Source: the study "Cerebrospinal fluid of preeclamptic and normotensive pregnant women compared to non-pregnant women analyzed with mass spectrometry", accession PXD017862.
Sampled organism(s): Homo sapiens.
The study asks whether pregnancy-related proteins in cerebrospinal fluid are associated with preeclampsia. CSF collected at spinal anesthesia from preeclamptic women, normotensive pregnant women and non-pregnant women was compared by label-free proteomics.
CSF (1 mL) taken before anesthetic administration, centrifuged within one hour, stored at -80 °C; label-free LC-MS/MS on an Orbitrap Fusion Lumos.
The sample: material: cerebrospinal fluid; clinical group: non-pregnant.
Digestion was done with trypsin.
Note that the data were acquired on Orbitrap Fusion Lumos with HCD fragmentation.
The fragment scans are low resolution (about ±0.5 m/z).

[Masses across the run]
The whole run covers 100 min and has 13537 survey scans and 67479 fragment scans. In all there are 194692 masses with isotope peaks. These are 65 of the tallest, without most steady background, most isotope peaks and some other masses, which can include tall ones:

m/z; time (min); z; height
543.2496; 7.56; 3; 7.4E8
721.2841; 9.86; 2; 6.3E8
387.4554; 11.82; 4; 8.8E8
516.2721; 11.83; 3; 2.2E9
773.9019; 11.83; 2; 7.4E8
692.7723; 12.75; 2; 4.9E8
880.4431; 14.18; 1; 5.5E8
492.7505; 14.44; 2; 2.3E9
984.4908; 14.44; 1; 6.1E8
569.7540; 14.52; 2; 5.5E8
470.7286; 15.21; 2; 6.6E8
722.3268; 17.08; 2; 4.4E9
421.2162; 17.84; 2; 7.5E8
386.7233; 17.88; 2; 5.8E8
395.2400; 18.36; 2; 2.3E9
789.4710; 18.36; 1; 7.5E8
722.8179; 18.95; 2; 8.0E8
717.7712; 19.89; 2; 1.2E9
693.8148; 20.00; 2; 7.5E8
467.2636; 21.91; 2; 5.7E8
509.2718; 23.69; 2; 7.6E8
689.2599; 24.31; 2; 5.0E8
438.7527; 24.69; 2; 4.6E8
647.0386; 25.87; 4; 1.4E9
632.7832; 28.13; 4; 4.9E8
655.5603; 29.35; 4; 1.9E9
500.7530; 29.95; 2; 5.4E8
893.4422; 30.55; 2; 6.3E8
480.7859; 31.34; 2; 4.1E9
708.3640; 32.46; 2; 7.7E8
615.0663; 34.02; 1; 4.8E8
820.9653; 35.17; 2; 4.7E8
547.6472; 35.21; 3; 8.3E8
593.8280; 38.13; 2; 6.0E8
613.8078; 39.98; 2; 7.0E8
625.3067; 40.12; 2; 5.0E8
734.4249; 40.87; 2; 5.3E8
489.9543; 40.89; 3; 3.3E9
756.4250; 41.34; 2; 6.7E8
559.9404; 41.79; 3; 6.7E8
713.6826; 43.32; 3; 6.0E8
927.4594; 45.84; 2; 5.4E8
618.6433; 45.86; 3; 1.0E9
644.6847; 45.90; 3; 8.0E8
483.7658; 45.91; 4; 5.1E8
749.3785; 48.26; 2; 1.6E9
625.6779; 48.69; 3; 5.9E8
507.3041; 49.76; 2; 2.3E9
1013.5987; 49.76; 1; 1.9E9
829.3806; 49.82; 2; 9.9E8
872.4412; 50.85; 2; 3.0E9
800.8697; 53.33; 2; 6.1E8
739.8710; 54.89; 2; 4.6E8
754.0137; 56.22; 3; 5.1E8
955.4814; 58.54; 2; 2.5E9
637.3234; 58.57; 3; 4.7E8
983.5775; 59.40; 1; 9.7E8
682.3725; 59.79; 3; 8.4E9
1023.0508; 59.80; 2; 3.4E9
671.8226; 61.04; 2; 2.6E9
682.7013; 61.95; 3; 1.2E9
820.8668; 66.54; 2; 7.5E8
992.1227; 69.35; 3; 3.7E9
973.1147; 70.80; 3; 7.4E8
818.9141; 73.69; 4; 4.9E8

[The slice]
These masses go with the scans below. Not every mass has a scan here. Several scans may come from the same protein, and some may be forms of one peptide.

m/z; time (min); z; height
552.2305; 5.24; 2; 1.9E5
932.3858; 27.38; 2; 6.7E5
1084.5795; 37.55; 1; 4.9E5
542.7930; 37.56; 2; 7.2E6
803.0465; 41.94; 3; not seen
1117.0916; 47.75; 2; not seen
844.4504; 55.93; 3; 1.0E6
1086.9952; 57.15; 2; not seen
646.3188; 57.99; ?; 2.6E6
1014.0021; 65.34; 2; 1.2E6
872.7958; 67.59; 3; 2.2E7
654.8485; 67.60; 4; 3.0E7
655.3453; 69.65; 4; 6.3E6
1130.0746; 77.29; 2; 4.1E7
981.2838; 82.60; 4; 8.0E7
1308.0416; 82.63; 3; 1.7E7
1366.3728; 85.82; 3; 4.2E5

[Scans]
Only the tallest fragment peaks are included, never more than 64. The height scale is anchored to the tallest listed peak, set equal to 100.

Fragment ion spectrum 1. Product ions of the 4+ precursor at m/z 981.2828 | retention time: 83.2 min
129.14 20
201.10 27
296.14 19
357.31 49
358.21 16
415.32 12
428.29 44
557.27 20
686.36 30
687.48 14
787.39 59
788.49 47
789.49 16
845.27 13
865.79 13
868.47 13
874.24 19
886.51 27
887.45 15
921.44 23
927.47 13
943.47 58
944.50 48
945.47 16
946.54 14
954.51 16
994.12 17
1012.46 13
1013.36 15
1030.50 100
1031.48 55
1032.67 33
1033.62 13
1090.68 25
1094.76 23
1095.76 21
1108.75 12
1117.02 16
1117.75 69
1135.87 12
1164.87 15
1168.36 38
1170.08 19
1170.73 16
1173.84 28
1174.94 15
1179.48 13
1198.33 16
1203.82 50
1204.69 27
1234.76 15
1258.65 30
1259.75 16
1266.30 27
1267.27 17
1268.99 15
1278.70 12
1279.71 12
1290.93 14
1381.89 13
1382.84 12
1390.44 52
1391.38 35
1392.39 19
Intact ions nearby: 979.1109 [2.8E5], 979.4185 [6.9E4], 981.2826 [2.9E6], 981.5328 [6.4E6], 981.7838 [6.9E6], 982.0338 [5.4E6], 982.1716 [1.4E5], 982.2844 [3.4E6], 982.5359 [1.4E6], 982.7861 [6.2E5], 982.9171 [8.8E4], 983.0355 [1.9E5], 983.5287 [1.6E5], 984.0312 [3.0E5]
Marked peaks:
357.31 y3
428.29 y4
557.27 y5
686.36 y6
787.39 y7
886.51 y8
943.47 y9
1030.50 y10
1258.65 y12
1173.84 y23^2
1266.30 y25^2
1170.08 y34^3
1203.82 y35^3
201.10 b2
415.32 b4
1179.48 b11
1278.70 b12
874.24 b17^2
1094.76 b21^2
1168.36 b22^2
1268.99 b24^2
1390.44 b27^2
927.47 b27^3
994.12 b29^3
129.14 y1-18
296.14 b3-18
358.21 y3 13C
687.48 y6 13C
887.45 y8 13C
1031.48 y10 13C
1259.75 y12 13C
1279.71 b12 13C
ID: LSITGTYDLKSVLGQLGITKVFSNGADLSGVTEEAPLK (99%)
Source protein: Alpha-1-antitrypsin (SERPINA1, P01009)

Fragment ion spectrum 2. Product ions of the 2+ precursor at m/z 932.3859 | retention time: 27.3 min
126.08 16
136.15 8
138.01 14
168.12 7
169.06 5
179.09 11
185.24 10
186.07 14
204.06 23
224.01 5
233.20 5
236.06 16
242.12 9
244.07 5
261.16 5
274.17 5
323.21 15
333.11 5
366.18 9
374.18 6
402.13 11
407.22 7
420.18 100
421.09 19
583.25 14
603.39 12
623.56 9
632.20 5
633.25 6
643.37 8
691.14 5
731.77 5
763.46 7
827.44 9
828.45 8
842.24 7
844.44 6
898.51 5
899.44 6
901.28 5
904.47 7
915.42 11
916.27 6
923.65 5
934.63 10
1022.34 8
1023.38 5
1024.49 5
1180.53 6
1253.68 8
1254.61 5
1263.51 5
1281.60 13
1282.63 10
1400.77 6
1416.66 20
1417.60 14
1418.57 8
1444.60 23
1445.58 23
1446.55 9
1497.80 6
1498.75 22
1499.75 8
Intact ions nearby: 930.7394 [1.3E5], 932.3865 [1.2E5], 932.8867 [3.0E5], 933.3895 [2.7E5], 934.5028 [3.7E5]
Marked peaks:
179.09 y1
236.06 y2
323.21 y3
420.18 y4
583.25 y5
842.24 y8
244.07 b2
407.22 b3
603.39 b5
763.46 b6
1022.34 b9
1180.53 b11
1281.60 b12
1444.60 b13
402.13 y4-18
1263.51 b12-18
1253.68 a12
1416.66 a13
136.15 imm(Y)
421.09 y4 13C
1023.38 b9 13C
1282.63 b12 13C
1445.58 b13 13C
ID: SRYPVC[+57.0215]GSDGTTYPSGC[+57.0215] (99%)
Source protein: Insulin-like growth factor-binding protein 7 (IGFBP7, Q16270)

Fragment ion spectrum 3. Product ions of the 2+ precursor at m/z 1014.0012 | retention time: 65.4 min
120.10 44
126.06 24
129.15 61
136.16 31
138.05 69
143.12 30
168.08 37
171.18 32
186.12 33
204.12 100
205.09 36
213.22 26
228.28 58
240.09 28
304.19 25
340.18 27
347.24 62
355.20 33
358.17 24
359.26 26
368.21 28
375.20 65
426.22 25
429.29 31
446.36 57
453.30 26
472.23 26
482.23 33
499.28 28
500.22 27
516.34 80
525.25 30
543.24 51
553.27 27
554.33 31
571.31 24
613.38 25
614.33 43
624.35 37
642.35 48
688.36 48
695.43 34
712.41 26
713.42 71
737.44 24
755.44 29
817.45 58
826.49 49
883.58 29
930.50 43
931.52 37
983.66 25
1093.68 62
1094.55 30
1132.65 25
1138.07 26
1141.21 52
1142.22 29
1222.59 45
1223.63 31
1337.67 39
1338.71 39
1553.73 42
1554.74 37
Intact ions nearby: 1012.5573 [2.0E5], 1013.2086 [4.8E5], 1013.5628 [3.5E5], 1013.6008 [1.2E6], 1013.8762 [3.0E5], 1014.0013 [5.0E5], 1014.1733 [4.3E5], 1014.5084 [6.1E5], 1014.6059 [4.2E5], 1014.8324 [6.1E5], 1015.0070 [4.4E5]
Marked peaks:
446.36 y4
688.36 y6
817.45 y7
930.50 y8
1093.68 y9
1222.59 y10
1337.67 y11
1553.73 y13
171.18 b2
228.28 b3
375.20 b4
358.17 b4-17
543.24 b6-18
143.12 a2
347.24 a4
120.10 imm(F)
136.16 imm(Y)
1094.55 y9 13C
1223.63 y10 13C
1338.71 y11 13C
1554.74 y13 13C
ID: AVGFVSEDEYLEIQ[+0.9840]GITR (98%)
Source protein: Neurotrimin (NTM, Q9P121)

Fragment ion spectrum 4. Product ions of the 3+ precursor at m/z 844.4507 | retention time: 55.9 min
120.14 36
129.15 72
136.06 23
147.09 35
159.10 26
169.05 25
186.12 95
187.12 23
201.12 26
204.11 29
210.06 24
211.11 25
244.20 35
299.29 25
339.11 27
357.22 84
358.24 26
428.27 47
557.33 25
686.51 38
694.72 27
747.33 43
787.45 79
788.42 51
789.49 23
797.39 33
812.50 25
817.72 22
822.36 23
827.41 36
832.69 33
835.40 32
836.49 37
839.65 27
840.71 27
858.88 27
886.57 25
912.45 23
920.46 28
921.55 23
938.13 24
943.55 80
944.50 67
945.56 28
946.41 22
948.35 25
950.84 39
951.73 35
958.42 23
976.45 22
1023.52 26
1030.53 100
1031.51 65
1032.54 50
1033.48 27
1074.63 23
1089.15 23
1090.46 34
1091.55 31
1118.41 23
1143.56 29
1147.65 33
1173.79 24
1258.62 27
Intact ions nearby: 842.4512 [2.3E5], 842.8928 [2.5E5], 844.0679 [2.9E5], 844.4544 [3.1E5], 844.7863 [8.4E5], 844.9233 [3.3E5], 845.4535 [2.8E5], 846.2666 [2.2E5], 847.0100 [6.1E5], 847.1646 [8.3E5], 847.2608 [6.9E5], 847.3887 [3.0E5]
Relative to scan 1, the neutral mass is about 1390.77 Da lighter. The peaks in common include that scan's y4, y5, y7, y8, y9, y10, y12 and y23^2. Shifted by that mass, divided by the ion's charge: that scan's b27^2 to 694.72 (b14^2 here).
Marked peaks:
147.09 y1
357.22 y3
428.27 y4
557.33 y5
787.45 y7
886.57 y8
943.55 y9
1030.53 y10
1143.56 y11
1258.62 y12
1173.79 y23^2
186.12 b2
299.29 b3
797.39 b8
694.72 b14^2
129.15 y1-18
858.88 y17-18^2
169.05 b2-17
339.11 b4-17
1023.52 y20-17^2 or y20-18^2
120.14 imm(F)
358.24 y3 13C
788.42 y7 13C
ID: GQLGITKVFSNGADLSGVTEEAPLK (99%)
Source protein: Alpha-1-antitrypsin (SERPINA1, P01009)

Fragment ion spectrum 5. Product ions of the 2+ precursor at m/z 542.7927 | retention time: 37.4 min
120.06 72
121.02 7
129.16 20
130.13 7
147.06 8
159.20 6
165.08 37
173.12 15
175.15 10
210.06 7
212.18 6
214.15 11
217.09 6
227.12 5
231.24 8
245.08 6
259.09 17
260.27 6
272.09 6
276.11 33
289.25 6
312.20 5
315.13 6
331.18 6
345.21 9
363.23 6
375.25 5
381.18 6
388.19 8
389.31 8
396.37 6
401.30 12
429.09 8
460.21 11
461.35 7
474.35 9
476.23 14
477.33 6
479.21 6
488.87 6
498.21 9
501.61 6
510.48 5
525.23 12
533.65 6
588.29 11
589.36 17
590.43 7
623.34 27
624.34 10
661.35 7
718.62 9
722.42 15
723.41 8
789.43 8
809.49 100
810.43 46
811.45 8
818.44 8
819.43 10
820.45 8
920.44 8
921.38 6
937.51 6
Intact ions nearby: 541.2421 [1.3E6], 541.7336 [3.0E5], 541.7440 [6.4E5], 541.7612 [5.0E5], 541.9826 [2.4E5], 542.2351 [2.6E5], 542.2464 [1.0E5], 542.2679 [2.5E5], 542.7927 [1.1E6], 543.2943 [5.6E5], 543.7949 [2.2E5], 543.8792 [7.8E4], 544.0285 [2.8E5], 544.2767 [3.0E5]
Marked peaks:
175.15 y1
375.25 y3
476.23 y4
623.34 y5
312.20 y5^2
722.42 y6
809.49 y7
937.51 y8
363.23 b3
920.44 y8-17
460.21 y8-18^2
345.21 b3-18
259.09 b2-17 or y2-17
276.11 b2 or y2
477.33 y4 13C
624.34 y5 13C
723.41 y6 13C
810.43 y7 13C
921.38 y8-17 13C
ID: FQSVFTVTR (99%)
Source protein: Complement C1q subcomponent subunit C (C1QC, P02747)

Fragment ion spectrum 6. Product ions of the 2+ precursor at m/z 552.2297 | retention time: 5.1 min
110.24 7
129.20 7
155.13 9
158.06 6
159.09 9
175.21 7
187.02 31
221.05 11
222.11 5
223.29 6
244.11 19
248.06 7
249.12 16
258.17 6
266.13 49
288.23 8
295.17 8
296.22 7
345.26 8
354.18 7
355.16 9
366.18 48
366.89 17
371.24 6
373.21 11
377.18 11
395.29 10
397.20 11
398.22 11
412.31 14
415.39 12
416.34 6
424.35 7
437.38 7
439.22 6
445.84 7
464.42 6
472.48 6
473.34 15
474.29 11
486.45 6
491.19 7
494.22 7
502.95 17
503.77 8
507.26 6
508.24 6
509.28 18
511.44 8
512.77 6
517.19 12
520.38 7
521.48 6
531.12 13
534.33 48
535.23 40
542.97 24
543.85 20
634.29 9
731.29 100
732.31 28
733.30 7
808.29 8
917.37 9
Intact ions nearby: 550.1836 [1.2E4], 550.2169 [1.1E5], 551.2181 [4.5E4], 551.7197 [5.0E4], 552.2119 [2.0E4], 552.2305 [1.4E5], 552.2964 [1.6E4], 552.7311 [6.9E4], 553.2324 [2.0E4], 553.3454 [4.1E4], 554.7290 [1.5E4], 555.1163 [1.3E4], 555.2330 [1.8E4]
Marked peaks:
175.21 y1
531.12 y7
266.13 y7^2
634.29 y8
731.29 y9
366.18 y9^2
917.37 y11
187.02 b2
244.11 b3
373.21 b4
158.06 y1-17
355.16 b4-18
159.09 a2
345.26 a4
732.31 y9 13C
ID: GEGEPCGGGGAGR (99%)
Source protein: Insulin-like growth factor-binding protein 7 (IGFBP7, Q16270)

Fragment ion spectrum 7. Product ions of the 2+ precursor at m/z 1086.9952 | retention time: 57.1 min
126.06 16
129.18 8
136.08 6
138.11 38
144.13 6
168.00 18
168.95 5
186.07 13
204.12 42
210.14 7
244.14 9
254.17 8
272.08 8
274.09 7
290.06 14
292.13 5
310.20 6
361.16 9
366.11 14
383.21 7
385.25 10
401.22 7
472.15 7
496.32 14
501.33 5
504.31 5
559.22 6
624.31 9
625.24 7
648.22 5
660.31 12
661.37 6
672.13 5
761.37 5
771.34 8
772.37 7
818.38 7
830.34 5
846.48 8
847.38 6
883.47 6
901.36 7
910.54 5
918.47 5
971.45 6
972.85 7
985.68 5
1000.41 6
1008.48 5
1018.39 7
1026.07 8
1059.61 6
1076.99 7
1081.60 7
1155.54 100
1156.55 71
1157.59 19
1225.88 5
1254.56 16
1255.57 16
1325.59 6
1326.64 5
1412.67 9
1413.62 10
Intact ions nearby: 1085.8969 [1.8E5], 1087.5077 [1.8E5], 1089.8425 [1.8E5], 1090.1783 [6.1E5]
Marked peaks:
310.20 y2
496.32 y3
624.31 y4
771.34 y5
971.45 y7
1155.54 y9
1254.56 y10
1325.59 y11
1412.67 y12
272.08 b3
401.22 b4
761.37 b7
1018.39 b10
129.18 y1-18
292.13 y2-18
883.47 y6-17
254.17 b3-18
383.21 b4-18
830.34 b8-18
901.36 b9-18
1000.41 b10-18
244.14 a3
136.08 imm(Y)
1156.55 y9 13C
1326.64 y11 13C
ID: GTLQ[+0.9840]C[+57.0215]EASAVPSAEFQWYK (95%)
Source protein: Neurotrimin (NTM, Q9P121)

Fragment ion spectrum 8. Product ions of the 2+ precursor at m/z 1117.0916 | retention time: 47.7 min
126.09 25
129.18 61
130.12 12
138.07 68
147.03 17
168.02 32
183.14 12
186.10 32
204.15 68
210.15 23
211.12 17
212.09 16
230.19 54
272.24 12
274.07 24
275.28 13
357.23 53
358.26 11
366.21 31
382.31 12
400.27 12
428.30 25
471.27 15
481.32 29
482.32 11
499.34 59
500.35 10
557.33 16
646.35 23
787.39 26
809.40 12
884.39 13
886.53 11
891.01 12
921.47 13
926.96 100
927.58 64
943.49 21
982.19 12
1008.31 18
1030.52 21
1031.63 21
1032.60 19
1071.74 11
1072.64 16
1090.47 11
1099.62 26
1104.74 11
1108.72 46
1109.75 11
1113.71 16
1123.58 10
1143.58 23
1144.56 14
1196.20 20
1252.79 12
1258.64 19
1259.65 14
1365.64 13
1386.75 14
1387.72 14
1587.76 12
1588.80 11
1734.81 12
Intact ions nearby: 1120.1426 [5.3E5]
Compared with scan 4, this peptide measures about 298.16 Da lighter. Recurring here: that scan's y3, y4, y5, y7, y9, y10, y11 and y12. Shifted by that mass: that scan's b8 to 499.34 (b5 here).
Marked peaks:
147.03 y1
357.23 y3
428.30 y4
557.33 y5
787.39 y7
943.49 y9
1030.52 y10
1143.58 y11
1258.64 y12
1386.75 y14
1587.76 y16
1734.81 y17
272.24 b3
400.27 b4
499.34 b5
646.35 b6
1090.47 b11
129.18 y1-18
382.31 b4-18
481.32 b5-18
471.27 a5
886.53 y8 or b9-18
358.26 y3 13C
500.35 b5 13C
1144.56 y11 13C
1259.65 y12 13C
1387.72 y14 13C
1588.80 y16 13C
ID: GITKVFSNGADLSGVTEEAPLK (99%)
Source protein: Alpha-1-antitrypsin (SERPINA1, P01009)

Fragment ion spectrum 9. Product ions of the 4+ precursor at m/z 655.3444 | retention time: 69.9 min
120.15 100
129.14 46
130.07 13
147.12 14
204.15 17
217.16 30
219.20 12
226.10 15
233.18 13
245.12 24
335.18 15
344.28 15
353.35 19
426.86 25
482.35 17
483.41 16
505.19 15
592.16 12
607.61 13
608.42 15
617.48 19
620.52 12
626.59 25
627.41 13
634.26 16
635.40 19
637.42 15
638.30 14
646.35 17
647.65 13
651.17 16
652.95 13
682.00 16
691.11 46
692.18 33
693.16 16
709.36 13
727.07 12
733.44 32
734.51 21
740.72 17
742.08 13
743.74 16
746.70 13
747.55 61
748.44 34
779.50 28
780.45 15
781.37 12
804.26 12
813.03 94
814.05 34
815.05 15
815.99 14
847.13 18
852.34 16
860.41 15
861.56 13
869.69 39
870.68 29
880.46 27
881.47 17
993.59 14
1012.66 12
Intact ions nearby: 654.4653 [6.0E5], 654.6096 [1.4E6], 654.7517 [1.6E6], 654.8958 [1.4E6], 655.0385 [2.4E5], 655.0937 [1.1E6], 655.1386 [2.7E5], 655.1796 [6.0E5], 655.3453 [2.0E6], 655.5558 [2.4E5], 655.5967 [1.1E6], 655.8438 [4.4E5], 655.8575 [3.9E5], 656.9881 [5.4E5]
Marked peaks:
147.12 y1
204.15 y2
335.18 y3
482.35 y4
779.50 y7
626.59 y11^2
691.11 y12^2
747.55 y13^2
813.03 y14^2
869.69 y15^2
634.26 b5
733.44 b6
880.46 b7
993.59 b8
129.14 y1-18
245.12 b2-17
847.13 b14-18^2
120.15 imm(F)
780.45 y7 13C
881.47 b7 13C
ID: FNKPFVFLMIEQN[+0.9840]TKSPLFMGK picked at isotope +1 (90%)
Source protein: Alpha-1-antitrypsin (SERPINA1, P01009)

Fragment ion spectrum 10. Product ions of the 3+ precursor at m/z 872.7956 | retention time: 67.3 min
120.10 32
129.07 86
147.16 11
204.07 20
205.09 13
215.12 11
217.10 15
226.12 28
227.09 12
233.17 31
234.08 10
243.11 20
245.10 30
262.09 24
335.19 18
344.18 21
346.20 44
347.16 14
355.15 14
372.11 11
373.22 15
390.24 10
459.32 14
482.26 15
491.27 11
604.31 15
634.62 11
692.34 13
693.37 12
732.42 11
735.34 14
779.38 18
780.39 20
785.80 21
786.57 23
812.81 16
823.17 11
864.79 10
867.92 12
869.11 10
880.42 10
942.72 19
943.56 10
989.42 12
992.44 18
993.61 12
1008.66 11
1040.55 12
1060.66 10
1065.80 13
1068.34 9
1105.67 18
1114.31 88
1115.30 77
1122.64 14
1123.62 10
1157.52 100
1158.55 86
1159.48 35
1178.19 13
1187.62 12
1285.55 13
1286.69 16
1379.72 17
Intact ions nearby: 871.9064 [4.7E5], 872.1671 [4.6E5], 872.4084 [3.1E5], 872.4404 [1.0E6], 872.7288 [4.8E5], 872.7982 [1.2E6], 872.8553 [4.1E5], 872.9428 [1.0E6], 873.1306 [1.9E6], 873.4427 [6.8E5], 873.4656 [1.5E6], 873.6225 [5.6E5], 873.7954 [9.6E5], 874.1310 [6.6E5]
Marked peaks:
147.16 y1
204.07 y2
335.19 y3
482.26 y4
692.34 y6
779.38 y7
1008.66 y9
1122.64 y10
1379.72 y12
812.81 y14^2
942.72 y16^2
992.44 y17^2
1065.80 y18^2
1114.31 y19^2
1178.19 y20^2
785.80 y20^3
262.09 b2
390.24 b3
880.42 b7
1068.34 b18^2
129.07 y1-18
245.10 b2-17
372.11 b3-18
373.22 b3-17
120.10 imm(F)
1123.62 y10 13C
ID: FNKPFVFLMIEQNTKSPLFMGK (99%)
Source protein: Alpha-1-antitrypsin (SERPINA1, P01009)

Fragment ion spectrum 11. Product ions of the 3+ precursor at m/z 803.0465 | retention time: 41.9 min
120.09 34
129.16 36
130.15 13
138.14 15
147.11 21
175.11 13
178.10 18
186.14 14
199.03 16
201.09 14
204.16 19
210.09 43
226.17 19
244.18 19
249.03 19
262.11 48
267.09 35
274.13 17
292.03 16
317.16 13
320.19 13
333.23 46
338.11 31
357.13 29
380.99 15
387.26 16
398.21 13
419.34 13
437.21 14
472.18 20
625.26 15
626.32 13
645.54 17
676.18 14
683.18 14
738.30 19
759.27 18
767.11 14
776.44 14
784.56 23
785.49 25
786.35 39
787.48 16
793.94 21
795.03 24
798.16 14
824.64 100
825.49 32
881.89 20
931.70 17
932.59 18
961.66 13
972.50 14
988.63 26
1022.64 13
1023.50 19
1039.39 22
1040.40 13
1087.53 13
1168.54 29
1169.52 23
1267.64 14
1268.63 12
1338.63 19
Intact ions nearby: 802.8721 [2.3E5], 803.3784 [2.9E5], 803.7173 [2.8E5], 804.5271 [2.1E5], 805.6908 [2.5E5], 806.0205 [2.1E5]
Marked peaks:
147.11 y1
784.56 y7
972.50 y9
1087.53 y10
824.64 y15^2
881.89 y16^2
988.63 y18^2
262.11 b2
333.23 b3
129.16 y1-18
244.18 b2-18
683.18 y6 or y12^2
120.09 imm(F)
ID: FNAVLTNPQGDYDTSTGKFTCK (99%)
Source protein: Complement C1q subcomponent subunit C (C1QC, P02747)

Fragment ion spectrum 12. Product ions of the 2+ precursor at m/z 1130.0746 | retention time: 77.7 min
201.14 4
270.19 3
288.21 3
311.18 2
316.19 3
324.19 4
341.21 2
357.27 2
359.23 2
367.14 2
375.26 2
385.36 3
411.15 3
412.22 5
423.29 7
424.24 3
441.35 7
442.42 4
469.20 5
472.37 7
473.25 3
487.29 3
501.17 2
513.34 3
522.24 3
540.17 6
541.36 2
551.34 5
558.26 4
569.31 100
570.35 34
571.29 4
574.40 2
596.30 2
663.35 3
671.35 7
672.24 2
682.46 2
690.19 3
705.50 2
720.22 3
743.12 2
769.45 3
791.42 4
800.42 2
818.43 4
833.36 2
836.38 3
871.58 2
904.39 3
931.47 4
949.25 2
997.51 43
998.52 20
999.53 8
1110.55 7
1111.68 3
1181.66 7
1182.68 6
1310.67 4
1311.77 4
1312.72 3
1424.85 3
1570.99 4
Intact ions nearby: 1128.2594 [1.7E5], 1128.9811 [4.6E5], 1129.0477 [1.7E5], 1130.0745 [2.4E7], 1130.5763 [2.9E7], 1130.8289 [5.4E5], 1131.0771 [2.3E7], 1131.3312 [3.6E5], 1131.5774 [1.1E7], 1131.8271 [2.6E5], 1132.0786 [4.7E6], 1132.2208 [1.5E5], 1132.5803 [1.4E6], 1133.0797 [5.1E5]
Marked peaks:
375.26 y3
472.37 y4
569.31 y5
682.46 y6
769.45 y7
997.51 y9
1110.55 y10
1181.66 y11
1310.67 y12
288.21 b3
359.23 b4
487.29 b6
558.26 b7
836.38 b9
357.27 y3-18
551.34 y5-18
270.19 b3-18
341.21 b4-18
412.22 b5-18
469.20 b6-18
540.17 b7-18
671.35 b8-18
818.43 b9-18
931.47 b10-18
541.36 b7-18 13C
570.35 y5 13C
998.52 y9 13C
1111.68 y10 13C
1182.68 y11 13C
1311.77 y12 13C
ID: GTEAAGAMFLEAIPMSIPPEVK (99%)
Source protein: Alpha-1-antitrypsin (SERPINA1, P01009)

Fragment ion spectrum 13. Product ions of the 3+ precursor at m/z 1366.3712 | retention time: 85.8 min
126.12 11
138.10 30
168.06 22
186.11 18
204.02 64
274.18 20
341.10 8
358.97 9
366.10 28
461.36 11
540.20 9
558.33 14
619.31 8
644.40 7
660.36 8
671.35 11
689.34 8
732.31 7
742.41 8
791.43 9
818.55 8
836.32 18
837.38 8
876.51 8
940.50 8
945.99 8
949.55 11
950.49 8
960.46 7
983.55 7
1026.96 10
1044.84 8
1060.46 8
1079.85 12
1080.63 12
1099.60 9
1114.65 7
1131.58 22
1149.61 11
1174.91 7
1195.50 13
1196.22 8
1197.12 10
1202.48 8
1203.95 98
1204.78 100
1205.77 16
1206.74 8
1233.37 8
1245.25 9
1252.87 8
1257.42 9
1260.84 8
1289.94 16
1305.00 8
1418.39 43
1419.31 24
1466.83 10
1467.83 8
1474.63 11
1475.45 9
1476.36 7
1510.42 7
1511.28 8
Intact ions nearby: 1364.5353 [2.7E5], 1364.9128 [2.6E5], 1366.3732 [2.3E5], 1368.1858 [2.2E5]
Marked peaks:
619.31 y5
732.31 y6
1466.83 y12
1260.84 y21^2
1418.39 y24^2
945.99 y24^3
983.55 y25^3
1510.42 y26^2
558.33 b7
689.34 b8
836.32 b9
949.55 b10
1149.61 b12
341.10 b4-18
671.35 b8-18
818.55 b9-18
1060.46 b11-18
1131.58 b12-18
837.38 b9 13C
950.49 b10 13C
1467.83 y12 13C
ID: GTEAAGAMFLEAIPMSIPPEVKFN[+0.9840]KPFVFLMIEQNTK (65%)
Source protein: Alpha-1-antitrypsin (SERPINA1, P01009), if the peptide is right

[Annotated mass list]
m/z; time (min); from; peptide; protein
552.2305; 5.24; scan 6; GEGEPCGGGGAGR; IGFBP7
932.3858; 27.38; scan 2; SRYPVC[+57.0215]GSDGTTYPSGC[+57.0215]; IGFBP7
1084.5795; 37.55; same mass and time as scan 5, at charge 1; FQSVFTVTR; C1QC
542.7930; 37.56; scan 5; FQSVFTVTR; C1QC
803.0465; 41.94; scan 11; FNAVLTNPQGDYDTSTGKFTCK; C1QC
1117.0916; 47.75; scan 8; GITKVFSNGADLSGVTEEAPLK; SERPINA1
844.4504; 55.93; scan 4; GQLGITKVFSNGADLSGVTEEAPLK; SERPINA1
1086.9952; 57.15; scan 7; GTLQ[+0.9840]C[+57.0215]EASAVPSAEFQWYK; NTM
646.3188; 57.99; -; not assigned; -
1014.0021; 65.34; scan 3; AVGFVSEDEYLEIQ[+0.9840]GITR; NTM
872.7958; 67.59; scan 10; FNKPFVFLMIEQNTKSPLFMGK; SERPINA1
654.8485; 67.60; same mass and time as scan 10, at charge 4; FNKPFVFLMIEQNTKSPLFMGK; SERPINA1
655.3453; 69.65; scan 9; FNKPFVFLMIEQN[+0.9840]TKSPLFMGK picked at isotope +1; SERPINA1
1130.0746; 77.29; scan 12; GTEAAGAMFLEAIPMSIPPEVK; SERPINA1
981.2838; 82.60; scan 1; LSITGTYDLKSVLGQLGITKVFSNGADLSGVTEEAPLK; SERPINA1
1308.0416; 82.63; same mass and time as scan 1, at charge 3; LSITGTYDLKSVLGQLGITKVFSNGADLSGVTEEAPLK; SERPINA1
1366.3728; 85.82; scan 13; GTEAAGAMFLEAIPMSIPPEVKFN[+0.9840]KPFVFLMIEQNTK (uncertain); SERPINA1, if the peptide is right

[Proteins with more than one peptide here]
- Scans 1, 4, 8, 9, 10 and 12: 5 peptides of Alpha-1-antitrypsin (SERPINA1, P01009). These scans cover residues 315-352 and 368-411 of its 418 residues. Scan 13 may belong here too.
- Scans 2 and 6: 2 peptides of Insulin-like growth factor-binding protein 7 (IGFBP7, Q16270). These scans cover residues 66-78 and 115-131 of its 282 residues.
- Scans 3 and 7: 2 peptides of Neurotrimin (NTM, Q9P121). These scans cover residues 176-193 and 239-257 of its 344 residues.
- Scans 5 and 11: 2 peptides of Complement C1q subcomponent subunit C (C1QC, P02747). These scans cover residues 118-126 and 140-161 of its 245 residues.